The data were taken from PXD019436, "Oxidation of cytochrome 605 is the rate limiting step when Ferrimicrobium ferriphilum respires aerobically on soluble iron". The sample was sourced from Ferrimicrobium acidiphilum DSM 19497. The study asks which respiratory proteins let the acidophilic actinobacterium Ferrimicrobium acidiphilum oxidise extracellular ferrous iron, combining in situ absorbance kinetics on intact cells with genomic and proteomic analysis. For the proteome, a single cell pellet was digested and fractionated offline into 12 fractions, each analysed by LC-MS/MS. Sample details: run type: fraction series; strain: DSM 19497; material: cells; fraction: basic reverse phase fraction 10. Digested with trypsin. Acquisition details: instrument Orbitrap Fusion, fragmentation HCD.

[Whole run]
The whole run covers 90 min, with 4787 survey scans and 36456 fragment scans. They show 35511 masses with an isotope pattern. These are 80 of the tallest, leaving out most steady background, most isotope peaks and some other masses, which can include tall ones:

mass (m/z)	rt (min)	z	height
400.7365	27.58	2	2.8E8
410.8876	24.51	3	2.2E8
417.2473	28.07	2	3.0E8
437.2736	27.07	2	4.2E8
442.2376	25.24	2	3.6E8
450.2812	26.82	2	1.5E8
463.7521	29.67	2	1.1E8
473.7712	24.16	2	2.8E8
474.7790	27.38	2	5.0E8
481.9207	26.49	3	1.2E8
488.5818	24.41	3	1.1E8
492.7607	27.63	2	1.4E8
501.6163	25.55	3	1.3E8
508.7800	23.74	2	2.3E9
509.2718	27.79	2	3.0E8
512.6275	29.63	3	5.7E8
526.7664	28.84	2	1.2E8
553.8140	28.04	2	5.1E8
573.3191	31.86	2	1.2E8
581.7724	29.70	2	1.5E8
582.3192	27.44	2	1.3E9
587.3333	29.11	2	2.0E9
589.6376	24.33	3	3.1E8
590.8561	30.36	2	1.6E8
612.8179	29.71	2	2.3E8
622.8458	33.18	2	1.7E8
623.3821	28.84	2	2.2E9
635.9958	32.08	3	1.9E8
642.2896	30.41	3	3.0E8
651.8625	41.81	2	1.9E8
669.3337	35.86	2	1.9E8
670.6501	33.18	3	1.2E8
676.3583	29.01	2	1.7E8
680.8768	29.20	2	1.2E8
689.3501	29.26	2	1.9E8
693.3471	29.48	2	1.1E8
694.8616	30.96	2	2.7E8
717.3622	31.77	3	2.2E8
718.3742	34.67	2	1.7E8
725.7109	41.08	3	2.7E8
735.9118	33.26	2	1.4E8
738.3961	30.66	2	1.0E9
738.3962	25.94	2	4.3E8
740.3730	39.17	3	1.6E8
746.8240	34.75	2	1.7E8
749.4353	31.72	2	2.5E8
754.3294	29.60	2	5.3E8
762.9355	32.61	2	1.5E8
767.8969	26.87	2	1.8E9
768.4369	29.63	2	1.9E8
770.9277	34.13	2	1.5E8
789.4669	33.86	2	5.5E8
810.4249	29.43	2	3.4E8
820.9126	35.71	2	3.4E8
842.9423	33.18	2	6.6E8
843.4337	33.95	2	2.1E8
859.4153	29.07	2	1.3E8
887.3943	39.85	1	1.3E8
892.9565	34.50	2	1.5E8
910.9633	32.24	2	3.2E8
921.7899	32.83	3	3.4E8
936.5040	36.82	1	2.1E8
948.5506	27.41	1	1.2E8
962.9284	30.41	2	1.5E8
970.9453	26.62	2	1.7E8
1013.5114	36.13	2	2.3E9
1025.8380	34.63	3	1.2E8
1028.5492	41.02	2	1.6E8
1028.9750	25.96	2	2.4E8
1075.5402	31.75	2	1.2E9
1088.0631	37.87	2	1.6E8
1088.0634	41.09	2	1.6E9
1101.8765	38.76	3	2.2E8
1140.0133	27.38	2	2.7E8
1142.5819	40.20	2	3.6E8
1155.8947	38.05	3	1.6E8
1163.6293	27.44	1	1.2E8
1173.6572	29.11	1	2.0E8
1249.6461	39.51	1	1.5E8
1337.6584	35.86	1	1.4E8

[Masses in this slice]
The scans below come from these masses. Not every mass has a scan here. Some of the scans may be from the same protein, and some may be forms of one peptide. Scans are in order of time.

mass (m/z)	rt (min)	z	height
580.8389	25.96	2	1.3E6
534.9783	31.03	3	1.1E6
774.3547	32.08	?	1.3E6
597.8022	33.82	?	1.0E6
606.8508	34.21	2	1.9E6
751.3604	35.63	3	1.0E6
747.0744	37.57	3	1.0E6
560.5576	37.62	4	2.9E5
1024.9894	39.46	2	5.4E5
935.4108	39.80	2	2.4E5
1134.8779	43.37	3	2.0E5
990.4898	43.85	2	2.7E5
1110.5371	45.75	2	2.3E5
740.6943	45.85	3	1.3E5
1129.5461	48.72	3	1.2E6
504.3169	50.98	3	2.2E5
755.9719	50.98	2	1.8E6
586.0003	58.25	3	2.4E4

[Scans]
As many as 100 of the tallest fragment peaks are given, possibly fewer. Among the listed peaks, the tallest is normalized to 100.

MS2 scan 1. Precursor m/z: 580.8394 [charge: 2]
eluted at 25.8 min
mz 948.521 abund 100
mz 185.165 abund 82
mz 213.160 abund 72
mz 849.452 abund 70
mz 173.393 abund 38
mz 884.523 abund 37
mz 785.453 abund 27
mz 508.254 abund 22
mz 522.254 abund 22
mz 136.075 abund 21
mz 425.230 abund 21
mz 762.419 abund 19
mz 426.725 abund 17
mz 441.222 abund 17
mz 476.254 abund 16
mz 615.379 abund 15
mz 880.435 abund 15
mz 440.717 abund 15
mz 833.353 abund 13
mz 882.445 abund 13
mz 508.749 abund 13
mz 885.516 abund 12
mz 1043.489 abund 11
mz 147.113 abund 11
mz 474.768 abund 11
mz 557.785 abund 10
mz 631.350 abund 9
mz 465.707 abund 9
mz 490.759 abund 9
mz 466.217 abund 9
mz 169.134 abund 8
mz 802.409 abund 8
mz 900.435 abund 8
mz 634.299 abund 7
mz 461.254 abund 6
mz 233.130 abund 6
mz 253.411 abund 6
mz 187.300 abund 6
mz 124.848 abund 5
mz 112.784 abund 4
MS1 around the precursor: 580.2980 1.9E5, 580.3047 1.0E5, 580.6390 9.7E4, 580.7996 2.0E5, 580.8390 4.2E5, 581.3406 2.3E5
Suggested sequence: IVVSM(+15.99)ANALVK, probability 0.99
From: NADP oxidoreductase coenzyme F420-dependent (FEAC_02600, A0A0D8FX97)
Ions assigned: 147.113 is y1 +K, 615.379 is y6, 762.419 is y7 +M(+15.99), 849.452 is y8 +S, 425.230 is y8++, 948.521 is y9 +V, 474.768 is y9++, 213.160 is b2 +IV, 802.409 is b8, 785.453 is y8-CH4SO, 884.523 is y9-CH4SO, 185.165 is a2

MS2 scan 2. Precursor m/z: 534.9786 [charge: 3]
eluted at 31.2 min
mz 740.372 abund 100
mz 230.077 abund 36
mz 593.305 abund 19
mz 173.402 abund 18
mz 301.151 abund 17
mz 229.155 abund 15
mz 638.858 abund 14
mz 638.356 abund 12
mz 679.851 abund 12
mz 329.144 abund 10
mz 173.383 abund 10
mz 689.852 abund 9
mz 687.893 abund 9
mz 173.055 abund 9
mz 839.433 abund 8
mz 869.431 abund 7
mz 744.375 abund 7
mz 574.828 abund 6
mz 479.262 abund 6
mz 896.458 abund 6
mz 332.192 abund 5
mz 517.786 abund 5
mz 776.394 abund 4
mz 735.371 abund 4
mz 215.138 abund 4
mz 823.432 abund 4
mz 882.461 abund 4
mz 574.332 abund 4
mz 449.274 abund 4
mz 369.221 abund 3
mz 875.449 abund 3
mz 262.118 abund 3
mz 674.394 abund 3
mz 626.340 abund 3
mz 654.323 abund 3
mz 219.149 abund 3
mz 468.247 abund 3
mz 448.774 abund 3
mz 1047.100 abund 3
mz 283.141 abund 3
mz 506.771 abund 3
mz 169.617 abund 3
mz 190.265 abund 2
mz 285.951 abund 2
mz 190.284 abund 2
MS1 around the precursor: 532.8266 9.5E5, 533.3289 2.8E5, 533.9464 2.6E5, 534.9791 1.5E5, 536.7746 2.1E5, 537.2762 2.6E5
Suggested sequence: KPATLETGHVLQVPL, probability 0.80 / other, probability 0.20
From: Elongation factor P (efp, A0A0D8FR86), if the peptide is right
Ions assigned: 229.155 is y2 +PL, 468.247 is b9++, 517.786 is b10++ +V, 574.332 is b11++ +L, 638.356 is b12++ +Q, 687.893 is b13++ +V, 638.858 is b12++ 13C

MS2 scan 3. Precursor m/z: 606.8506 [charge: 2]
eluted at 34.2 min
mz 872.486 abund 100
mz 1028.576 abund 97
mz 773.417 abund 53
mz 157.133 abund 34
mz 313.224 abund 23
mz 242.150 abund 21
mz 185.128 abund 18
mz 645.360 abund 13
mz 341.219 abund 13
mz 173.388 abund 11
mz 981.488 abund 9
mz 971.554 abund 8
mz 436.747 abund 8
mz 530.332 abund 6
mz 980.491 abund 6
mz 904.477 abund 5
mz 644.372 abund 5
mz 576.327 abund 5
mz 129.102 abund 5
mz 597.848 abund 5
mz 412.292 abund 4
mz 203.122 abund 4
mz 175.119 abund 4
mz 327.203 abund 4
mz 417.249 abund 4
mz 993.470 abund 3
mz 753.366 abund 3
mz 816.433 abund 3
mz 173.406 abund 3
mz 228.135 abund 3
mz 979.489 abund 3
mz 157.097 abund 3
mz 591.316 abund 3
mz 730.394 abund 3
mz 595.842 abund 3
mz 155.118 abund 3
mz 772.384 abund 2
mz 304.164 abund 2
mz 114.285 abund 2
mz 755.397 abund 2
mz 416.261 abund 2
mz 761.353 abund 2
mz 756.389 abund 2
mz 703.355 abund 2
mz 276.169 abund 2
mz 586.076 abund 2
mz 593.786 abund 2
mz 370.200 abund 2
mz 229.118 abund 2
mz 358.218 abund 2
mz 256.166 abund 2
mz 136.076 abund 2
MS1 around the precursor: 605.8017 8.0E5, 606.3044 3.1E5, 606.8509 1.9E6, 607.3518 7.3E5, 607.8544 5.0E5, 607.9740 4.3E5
Suggested sequence: AIGVVQDLIQ(+0.98)R, probability 0.99
From: NADP oxidoreductase coenzyme F420-dependent (FEAC_02600, A0A0D8FX97)
Ions assigned: 175.119 is y1 +R, 304.164 is y2 +Q(+0.98), 417.249 is y3 +I, 530.332 is y4 +L, 645.360 is y5 +D, 773.417 is y6 +Q, 872.486 is y7 +V, 436.747 is y7++, 971.554 is y8 +V, 1028.576 is y9 +G, 185.128 is b2 +AI, 242.150 is b3 +G, 341.219 is b4 +V, 756.389 is y6-NH3, 157.133 is a2, 313.224 is a4, 597.848 is precursor-H2O++, 129.102 is GV-CO internal, 157.097 is GV internal, 228.135 is VQ internal, 229.118 is DL internal, 256.166 is GVV internal, 327.203 is VVQ internal

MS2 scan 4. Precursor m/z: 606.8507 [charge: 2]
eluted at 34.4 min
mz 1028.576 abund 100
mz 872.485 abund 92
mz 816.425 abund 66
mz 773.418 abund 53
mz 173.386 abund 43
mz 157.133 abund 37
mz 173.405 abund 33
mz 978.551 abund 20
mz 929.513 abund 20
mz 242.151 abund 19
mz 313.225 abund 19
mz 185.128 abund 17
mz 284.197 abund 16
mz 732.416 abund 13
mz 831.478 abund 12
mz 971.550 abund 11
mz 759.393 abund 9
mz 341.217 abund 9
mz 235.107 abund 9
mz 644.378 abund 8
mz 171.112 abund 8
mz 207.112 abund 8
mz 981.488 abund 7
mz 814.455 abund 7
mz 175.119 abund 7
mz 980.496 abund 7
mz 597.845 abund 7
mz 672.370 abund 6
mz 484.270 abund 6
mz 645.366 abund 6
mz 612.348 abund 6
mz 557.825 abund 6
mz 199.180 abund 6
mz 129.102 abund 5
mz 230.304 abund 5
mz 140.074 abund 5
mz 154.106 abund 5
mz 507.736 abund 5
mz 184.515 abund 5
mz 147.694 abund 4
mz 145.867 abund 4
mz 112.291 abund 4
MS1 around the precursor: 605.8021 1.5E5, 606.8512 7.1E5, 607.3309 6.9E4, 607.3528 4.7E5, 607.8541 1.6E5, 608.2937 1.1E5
Same precursor as scan 3 and at about the same time. A modification may sit on another residue here, which would move the fragments between the two sites. Shared peaks include that scan's b2, b3, b4, y1, y6, y7, y8 and y9.
Suggested sequence: AIGVVQ(+0.98)DLIQR, probability 0.70 / AIGVVQDLIQ(+0.98)R, probability 0.25
The fragments leave the site open.
From: NADP oxidoreductase coenzyme F420-dependent (FEAC_02600, A0A0D8FX97)
Ions assigned under the best match: 175.119 is y1 +R, 644.378 is y5, 773.418 is y6 +Q(+0.98), 872.485 is y7 +V, 971.550 is y8 +V, 1028.576 is y9 +G, 185.128 is b2 +AI, 242.151 is b3 +G, 341.217 is b4 +V, 157.133 is a2, 313.225 is a4, 597.845 is precursor-H2O++, 171.112 is IG internal

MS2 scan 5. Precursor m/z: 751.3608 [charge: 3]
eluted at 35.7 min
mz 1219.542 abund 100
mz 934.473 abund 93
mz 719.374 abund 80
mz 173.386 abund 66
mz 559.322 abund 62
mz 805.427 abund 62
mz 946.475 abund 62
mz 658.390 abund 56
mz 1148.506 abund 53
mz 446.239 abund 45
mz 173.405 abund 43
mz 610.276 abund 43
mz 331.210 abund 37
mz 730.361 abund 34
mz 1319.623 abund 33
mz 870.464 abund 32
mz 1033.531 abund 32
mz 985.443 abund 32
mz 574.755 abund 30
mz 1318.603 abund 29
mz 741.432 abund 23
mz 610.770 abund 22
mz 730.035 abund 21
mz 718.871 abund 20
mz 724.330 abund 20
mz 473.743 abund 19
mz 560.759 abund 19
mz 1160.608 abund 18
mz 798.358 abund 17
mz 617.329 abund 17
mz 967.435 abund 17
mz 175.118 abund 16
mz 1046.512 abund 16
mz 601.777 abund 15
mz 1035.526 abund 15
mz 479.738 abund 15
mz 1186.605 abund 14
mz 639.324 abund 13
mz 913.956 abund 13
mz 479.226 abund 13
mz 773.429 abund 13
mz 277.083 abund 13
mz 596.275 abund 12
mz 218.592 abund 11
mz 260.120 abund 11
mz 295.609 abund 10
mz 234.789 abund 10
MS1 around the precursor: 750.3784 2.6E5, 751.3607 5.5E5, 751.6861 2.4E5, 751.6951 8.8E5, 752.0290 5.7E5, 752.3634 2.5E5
Suggested sequence: FGEGPHSSSVYAVEM(+15.99)VIDGVR, probability 0.99
From: Chromosome partition protein Smc (smc4, A0A0D8FQF5)
Ions assigned: 175.118 is y1 +R, 331.210 is y3 +GV, 446.239 is y4 +D, 559.322 is y5 +I, 658.390 is y6 +V, 805.427 is y7 +M(+15.99), 934.473 is y8 +E, 1033.531 is y9 +V, 985.443 is b10, 1148.506 is b11 +Y, 574.755 is b11++, 1219.542 is b12 +A, 610.276 is b12++, 1318.603 is b13 +V, 724.330 is b14++ +E, 741.432 is y7-CH4SO, 967.435 is b10-H2O

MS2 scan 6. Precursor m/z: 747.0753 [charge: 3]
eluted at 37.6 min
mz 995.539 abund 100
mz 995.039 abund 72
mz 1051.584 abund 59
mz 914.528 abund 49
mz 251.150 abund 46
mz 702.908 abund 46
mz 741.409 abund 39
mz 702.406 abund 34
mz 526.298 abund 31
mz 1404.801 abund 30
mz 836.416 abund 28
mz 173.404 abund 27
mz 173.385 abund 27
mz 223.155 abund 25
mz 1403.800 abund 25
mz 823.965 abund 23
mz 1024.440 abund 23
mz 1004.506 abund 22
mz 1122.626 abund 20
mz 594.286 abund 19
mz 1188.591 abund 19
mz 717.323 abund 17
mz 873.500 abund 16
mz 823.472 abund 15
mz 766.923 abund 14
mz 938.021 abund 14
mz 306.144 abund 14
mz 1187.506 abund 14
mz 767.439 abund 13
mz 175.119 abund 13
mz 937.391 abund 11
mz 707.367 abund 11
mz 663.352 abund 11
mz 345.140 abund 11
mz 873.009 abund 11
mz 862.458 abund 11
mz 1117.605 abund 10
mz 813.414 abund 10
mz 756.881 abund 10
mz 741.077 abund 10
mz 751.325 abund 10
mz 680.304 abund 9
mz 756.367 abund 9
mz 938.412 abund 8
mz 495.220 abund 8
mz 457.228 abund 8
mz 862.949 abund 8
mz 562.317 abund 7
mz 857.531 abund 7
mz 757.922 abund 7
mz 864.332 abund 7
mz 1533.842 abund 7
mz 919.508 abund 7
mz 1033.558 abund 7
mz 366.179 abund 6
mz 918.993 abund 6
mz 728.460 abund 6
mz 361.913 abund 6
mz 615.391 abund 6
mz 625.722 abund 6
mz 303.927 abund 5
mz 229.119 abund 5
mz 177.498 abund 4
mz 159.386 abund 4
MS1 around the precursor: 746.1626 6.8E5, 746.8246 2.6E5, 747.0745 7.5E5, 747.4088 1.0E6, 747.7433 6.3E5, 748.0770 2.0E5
Suggested sequence: HLDEVIEPALAHGELVLLDR, probability 0.99
From: Thymidylate kinase (tmk, A0A0D8FV34)
Ions assigned: 175.119 is y1 +R, 615.391 is y5, 728.460 is y6 +L, 914.528 is y8 +GE, 1051.584 is y9 +H, 526.298 is y9++, 1122.626 is y10 +A, 1403.800 is y13 +PAL, 702.406 is y13++, 766.923 is y14++ +E, 823.472 is y15++ +I, 873.009 is y16++ +V, 995.039 is y18++ +DE, 251.150 is b2 +HL, 366.179 is b3 +D, 495.220 is b4 +E, 594.286 is b5 +V, 707.367 is b6 +I, 836.416 is b7 +E, 1004.506 is b9 +PA, 1117.605 is b10 +L, 663.352 is b12++ +AH, 756.367 is b14++ +GE, 862.458 is b16++ +LV, 918.993 is b17++ +L, 757.922 is y14-H2O++, 223.155 is a2, 741.077 is precursor-H2O+++, 741.409 is precursor-NH3+++, 229.119 is LD internal, 457.228 is LDEV internal, 702.908 is y13++ 13C, 995.539 is y18++ 13C, 1404.801 is y13 13C

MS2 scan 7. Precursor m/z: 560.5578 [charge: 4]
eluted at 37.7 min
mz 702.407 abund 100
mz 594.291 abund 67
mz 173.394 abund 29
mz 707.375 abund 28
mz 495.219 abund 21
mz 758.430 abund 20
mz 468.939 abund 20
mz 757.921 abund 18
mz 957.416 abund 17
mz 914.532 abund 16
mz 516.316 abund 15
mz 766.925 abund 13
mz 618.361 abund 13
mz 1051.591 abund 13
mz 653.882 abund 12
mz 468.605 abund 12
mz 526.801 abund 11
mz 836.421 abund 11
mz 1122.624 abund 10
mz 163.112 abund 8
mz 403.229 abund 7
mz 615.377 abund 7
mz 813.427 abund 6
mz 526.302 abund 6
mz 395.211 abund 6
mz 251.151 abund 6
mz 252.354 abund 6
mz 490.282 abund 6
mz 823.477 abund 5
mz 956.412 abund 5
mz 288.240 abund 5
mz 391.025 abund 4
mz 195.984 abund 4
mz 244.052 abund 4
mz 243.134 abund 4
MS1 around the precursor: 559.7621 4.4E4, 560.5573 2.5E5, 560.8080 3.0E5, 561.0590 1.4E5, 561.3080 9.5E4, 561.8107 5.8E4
The same neutral mass as scan 6, at another charge and at about the same time. Shared peaks include scan 6's y5, y8, y9, y9++, y10, y13++, y14++ and y15++.
Suggested sequence: HLDEVIEPALAHGELVLLDR, probability 0.99
From: Thymidylate kinase (tmk, A0A0D8FV34)
Ions assigned: 403.229 is y3 +LDR, 516.316 is y4 +L, 615.377 is y5 +V, 914.532 is y8 +GEL, 1051.591 is y9 +H, 526.302 is y9++, 1122.624 is y10 +A, 618.361 is y11++ +L, 653.882 is y12++ +A, 702.407 is y13++ +P, 468.605 is y13+++, 766.925 is y14++ +E, 823.477 is y15++ +I, 251.151 is b2 +HL, 495.219 is b4 +DE, 594.291 is b5 +V, 707.375 is b6 +I, 836.421 is b7 +E, 757.921 is y14-H2O++, 243.134 is IE internal, 468.939 is y13+++ 13C, 758.430 is y14-H2O++ 13C

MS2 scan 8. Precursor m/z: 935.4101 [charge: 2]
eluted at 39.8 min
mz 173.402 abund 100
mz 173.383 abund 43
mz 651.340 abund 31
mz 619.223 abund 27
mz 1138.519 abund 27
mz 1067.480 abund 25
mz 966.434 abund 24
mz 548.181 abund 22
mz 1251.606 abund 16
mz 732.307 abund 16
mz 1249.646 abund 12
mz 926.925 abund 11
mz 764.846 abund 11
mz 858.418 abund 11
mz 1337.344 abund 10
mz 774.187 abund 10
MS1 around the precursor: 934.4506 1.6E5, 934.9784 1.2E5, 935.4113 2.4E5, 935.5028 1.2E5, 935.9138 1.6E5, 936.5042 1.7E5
Suggested sequence: C(+39.99)FEAGALATGASC(+57.02)TISDR, probability 0.35 / other, probability 0.65
From: Peptidase M20 domain-containing protein 2 (abgB, A0A0D8FY09), if the peptide is right
Ions assigned: 966.434 is y9, 1067.480 is y10 +T, 1138.519 is y11 +A, 1251.606 is y12 +L, 548.181 is b5, 619.223 is b6 +A, 732.307 is b7 +L

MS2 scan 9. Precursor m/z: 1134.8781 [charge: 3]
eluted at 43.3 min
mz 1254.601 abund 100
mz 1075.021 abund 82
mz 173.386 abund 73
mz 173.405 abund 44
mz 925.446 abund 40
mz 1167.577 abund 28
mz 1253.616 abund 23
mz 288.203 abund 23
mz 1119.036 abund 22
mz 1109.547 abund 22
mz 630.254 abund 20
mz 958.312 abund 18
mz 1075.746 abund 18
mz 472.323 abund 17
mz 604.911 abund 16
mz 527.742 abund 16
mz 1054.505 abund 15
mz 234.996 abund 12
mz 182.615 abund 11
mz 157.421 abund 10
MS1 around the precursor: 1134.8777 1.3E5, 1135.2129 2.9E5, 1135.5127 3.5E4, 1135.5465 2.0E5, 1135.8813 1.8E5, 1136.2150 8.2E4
Suggested sequence: ADDRGDPVVQ(+0.98)LSPPLVC(+57.02)ESEQFDEM(+15.99)VAILR, probability 0.80 / other, probability 0.20
From: L-lysine--8-amino-7-oxononanoate transaminase (bioK1, A0A0D8FYE0), if the peptide is right
Ions assigned: 288.203 is y2 +LR, 472.323 is y4 +AI, 1109.547 is y9, 1075.021 is y18++, 630.254 is b6, 925.446 is b9 +PVV, 527.742 is b10++ +Q(+0.98), 1167.577 is b11 +L, 1254.601 is b12 +S

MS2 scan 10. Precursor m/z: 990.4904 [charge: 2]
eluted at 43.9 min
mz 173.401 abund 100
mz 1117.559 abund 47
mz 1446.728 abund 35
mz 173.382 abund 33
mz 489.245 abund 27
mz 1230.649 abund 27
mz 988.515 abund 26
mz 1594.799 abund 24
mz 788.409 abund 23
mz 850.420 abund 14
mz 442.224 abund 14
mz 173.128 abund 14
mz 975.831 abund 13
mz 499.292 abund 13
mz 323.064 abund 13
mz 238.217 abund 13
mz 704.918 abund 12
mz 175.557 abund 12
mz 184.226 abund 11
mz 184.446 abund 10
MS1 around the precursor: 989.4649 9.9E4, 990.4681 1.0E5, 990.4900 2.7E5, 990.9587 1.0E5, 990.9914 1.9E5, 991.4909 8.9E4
Suggested sequence: TVGEFSELESLWIQEGR, probability 0.90
From: Transketolase (tkt2, A0A0D8FW77)
Ions assigned: 489.245 is y4, 788.409 is y6 +WI, 988.515 is y8 +SL, 1117.559 is y9 +E, 1230.649 is y10 +L, 1446.728 is y12 +SE, 173.128 is a2

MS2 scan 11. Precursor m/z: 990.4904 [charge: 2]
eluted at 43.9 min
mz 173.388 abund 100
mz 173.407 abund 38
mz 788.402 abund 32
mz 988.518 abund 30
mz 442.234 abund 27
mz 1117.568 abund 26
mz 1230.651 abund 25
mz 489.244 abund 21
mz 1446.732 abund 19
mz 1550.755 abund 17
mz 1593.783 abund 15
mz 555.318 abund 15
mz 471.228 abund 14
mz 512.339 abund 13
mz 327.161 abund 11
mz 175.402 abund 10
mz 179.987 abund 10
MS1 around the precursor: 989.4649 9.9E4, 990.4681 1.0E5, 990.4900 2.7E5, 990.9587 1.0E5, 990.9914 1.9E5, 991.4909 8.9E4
The same precursor as scan 10 and at about the same time. Shared peaks include that scan's y4, y6, y8, y9, y10 and y12.
Suggested sequence: TVGEFSELESLWIQEGR, probability 0.90
From: Transketolase (tkt2, A0A0D8FW77)
Ions assigned: 489.244 is y4, 788.402 is y6 +WI, 988.518 is y8 +SL, 1117.568 is y9 +E, 1230.651 is y10 +L, 1446.732 is y12 +SE, 1593.783 is y13 +F, 471.228 is y4-H2O

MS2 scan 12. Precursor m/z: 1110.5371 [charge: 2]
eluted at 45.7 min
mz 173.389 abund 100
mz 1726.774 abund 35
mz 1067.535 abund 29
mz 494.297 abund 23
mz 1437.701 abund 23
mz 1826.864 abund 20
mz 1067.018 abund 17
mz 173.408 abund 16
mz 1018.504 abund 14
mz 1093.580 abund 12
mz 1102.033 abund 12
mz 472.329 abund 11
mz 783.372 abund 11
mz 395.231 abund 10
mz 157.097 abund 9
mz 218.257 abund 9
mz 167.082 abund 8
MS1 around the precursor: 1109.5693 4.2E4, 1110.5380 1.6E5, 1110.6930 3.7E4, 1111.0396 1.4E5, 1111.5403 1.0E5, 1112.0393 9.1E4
Suggested sequence: SPPLVC(+57.02)ESEQFDEMVAILR, probability 0.90
From: L-lysine--8-amino-7-oxononanoate transaminase (bioK1, A0A0D8FYE0)
Ions assigned: 472.329 is y4, 1093.580 is y9, 1437.701 is y12 +SEQ, 1726.774 is y14 +C(+57.02)E, 1018.504 is y17++ +PLV, 1067.018 is y18++ +P, 395.231 is b4, 494.297 is b5 +V, 783.372 is b7 +C(+57.02)E, 167.082 is b2-H2O, 157.097 is a2, 1102.033 is precursor-NH3++

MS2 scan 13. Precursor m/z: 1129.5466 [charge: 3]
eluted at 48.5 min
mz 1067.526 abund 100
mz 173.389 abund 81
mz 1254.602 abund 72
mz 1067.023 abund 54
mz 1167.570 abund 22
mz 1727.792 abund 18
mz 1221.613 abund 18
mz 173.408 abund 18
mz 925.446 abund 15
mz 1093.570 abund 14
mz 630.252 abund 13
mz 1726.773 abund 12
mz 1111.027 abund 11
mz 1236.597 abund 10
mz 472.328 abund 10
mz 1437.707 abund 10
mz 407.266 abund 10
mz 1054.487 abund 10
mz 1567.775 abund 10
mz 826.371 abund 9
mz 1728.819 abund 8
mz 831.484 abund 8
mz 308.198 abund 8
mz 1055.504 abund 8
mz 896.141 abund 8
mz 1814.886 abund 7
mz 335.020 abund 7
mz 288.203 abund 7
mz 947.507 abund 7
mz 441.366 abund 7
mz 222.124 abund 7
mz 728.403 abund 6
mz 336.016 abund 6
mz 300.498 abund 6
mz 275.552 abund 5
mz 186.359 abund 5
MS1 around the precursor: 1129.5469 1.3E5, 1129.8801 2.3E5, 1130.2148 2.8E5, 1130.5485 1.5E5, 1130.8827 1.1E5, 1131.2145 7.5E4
Relative to scan 12, this peptide measures about 1166.56 Da heavier. The peaks in common include scan 12's y4, y9, y12, y14 and y18++.
Suggested sequence: ADDRGDPVVQ(+0.98)LSPPLVC(+57.02)ESEQFDEMVAILR, probability 0.90
From: L-lysine--8-amino-7-oxononanoate transaminase (bioK1, A0A0D8FYE0)
Ions assigned: 288.203 is y2 +LR, 472.328 is y4 +AI, 831.484 is y7 +EMV, 1093.570 is y9 +FD, 1221.613 is y10 +Q, 1437.707 is y12 +SE, 1726.773 is y14 +C(+57.02)E, 1067.023 is y18++, 1067.526 is y28+++, 630.252 is b6, 826.371 is b8 +PV, 925.446 is b9 +V, 1054.487 is b10 +Q(+0.98), 1167.570 is b11 +L, 1254.602 is b12 +S, 1236.597 is b12-H2O, 308.198 is PPL internal, 407.266 is PPLV internal

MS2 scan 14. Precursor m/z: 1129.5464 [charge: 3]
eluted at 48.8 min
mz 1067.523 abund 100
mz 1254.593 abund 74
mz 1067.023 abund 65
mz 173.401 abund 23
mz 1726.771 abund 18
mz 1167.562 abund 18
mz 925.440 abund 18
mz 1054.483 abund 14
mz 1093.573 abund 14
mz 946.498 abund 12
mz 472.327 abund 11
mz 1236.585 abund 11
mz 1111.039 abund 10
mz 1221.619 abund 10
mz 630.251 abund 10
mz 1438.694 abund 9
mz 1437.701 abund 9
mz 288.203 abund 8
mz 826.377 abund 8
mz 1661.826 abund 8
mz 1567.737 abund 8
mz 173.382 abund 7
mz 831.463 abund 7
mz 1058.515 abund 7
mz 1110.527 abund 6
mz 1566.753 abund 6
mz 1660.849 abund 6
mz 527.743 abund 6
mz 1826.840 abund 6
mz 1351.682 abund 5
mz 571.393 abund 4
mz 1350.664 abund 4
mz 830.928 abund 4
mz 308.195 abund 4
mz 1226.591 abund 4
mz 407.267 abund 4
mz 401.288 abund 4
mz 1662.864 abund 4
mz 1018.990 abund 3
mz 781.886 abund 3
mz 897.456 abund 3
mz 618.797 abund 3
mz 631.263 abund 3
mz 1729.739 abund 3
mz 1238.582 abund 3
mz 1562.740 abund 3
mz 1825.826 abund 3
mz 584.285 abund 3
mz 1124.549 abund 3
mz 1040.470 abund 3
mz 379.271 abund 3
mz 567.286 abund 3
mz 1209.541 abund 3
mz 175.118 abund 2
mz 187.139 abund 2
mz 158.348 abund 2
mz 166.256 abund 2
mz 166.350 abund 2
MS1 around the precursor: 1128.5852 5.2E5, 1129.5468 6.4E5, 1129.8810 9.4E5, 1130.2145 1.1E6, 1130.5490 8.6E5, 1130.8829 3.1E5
Same precursor as scan 13 and at about the same time. Recurring here: scan 13's y2, y4, y9, y10, y12, y14, y18++ and y28+++.
Suggested sequence: ADDRGDPVVQ(+0.98)LSPPLVC(+57.02)ESEQFDEMVAILR, probability 0.99
From: L-lysine--8-amino-7-oxononanoate transaminase (bioK1, A0A0D8FYE0)
Ions assigned: 175.118 is y1 +R, 288.203 is y2 +L, 401.288 is y3 +I, 472.327 is y4 +A, 571.393 is y5 +V, 831.463 is y7 +EM, 946.498 is y8 +D, 1093.573 is y9 +F, 1221.619 is y10 +Q, 1350.664 is y11 +E, 1437.701 is y12 +S, 1566.753 is y13 +E, 1726.771 is y14 +C(+57.02), 1825.826 is y15 +V, 1067.023 is y18++ +PPL, 1110.527 is y19++ +S, 1067.523 is y28+++, 630.251 is b6, 826.377 is b8 +PV, 925.440 is b9 +V, 1054.483 is b10 +Q(+0.98), 527.743 is b10++, 1167.562 is b11 +L, 584.285 is b11++, 1254.593 is b12 +S, 1660.849 is b16, 830.928 is b16++, 1018.990 is b19++ +C(+57.02)ES, 1058.515 is y18-NH3++, 1236.585 is b12-H2O, 618.797 is b12-H2O++, 1226.591 is a12, 308.195 is PPL internal, 407.267 is PPLV internal, 1438.694 is y12 13C, 1826.840 is y15 13C

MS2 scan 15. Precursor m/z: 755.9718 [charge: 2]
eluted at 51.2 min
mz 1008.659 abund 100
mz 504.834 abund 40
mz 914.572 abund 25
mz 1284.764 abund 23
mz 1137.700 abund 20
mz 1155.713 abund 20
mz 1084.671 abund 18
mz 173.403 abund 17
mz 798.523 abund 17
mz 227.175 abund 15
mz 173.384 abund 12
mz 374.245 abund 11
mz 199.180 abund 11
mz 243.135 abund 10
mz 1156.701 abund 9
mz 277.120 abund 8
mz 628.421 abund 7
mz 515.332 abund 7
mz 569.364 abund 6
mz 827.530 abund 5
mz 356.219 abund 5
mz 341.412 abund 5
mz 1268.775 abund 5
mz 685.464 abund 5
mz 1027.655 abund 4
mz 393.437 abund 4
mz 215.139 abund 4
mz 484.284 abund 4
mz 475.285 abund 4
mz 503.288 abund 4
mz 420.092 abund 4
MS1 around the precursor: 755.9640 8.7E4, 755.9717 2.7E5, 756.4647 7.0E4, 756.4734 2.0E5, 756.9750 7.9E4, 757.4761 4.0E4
Suggested sequence: LIFQ(+0.98)PIGLLAAVVR, probability 0.90
From: Uncharacterized protein (FEAC_02510, A0A0D8FY44)
Ions assigned: 515.332 is y5, 628.421 is y6 +L, 798.523 is y8 +GL, 1008.659 is y10 +PI, 504.834 is y10++, 1137.700 is y11 +Q(+0.98), 1284.764 is y12 +F, 227.175 is b2 +LI, 374.245 is b3 +F, 503.288 is b4 +Q(+0.98), 199.180 is a2, 277.120 is FQ(+0.98) internal

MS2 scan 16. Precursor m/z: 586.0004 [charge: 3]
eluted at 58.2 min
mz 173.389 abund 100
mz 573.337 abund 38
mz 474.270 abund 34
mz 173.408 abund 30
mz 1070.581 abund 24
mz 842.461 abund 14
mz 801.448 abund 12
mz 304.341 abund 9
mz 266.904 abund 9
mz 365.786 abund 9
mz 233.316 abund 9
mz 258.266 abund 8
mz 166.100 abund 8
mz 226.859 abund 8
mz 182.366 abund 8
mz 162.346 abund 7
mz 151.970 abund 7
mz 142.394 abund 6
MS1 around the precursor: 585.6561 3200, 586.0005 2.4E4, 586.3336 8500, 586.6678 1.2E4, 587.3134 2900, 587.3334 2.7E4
Suggested sequence: AKLETLADLDIVGEIR, probability 0.90
From: L-lysine--8-amino-7-oxononanoate transaminase (bioK1, A0A0D8FYE0)
Ions assigned: 474.270 is y4, 573.337 is y5 +V, 801.448 is y7 +DI, 842.461 is b8, 1070.581 is b10 +LD

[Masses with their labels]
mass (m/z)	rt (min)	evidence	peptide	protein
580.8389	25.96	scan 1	IVVSM(+15.99)ANALVK	NADP oxidoreductase coenzyme F420-dependent (A0A0D8FX97)
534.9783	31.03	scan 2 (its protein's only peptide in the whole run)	KPATLETGHVLQVPL (uncertain)	efp, if the peptide is right (rests on one peptide)
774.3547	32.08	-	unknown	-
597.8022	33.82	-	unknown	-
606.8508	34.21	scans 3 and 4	AIGVVQDLIQ(+0.98)R	NADP oxidoreductase coenzyme F420-dependent (A0A0D8FX97)
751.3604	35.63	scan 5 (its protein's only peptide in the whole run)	FGEGPHSSSVYAVEM(+15.99)VIDGVR	smc4 (rests on one peptide)
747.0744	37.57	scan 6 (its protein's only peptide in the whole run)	HLDEVIEPALAHGELVLLDR	tmk (rests on one peptide)
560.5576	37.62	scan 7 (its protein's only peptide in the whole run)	HLDEVIEPALAHGELVLLDR	tmk (rests on one peptide)
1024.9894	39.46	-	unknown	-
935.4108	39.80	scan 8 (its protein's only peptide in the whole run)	C(+39.99)FEAGALATGASC(+57.02)TISDR (only a guess)	abgB, if the peptide is right (rests on one peptide)
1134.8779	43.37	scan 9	ADDRGDPVVQ(+0.98)LSPPLVC(+57.02)ESEQFDEM(+15.99)VAILR (uncertain)	bioK1, if the peptide is right
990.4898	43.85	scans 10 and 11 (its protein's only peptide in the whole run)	TVGEFSELESLWIQEGR	tkt2 (rests on one peptide)
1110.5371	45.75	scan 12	SPPLVC(+57.02)ESEQFDEMVAILR	bioK1
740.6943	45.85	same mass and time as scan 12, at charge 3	SPPLVC(+57.02)ESEQFDEMVAILR	bioK1
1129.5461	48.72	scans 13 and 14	ADDRGDPVVQ(+0.98)LSPPLVC(+57.02)ESEQFDEMVAILR	bioK1
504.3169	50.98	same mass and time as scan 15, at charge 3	LIFQ(+0.98)PIGLLAAVVR	Uncharacterized protein (A0A0D8FY44)
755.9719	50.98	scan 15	LIFQ(+0.98)PIGLLAAVVR	Uncharacterized protein (A0A0D8FY44)
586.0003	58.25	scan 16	AKLETLADLDIVGEIR	bioK1

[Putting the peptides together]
- Scans 1, 3 and 4: 2 peptides of NADP oxidoreductase coenzyme F420-dependent (FEAC_02600, A0A0D8FX97). These scans cover residues 37-47 and 93-103 of its 219 residues.
- Scans 12, 13, 14 and 16: 3 peptides of L-lysine--8-amino-7-oxononanoate transaminase (bioK1, A0A0D8FYE0). These scans cover residues 353-368 and 414-443 of its 453 residues. Scan 9 may belong here too.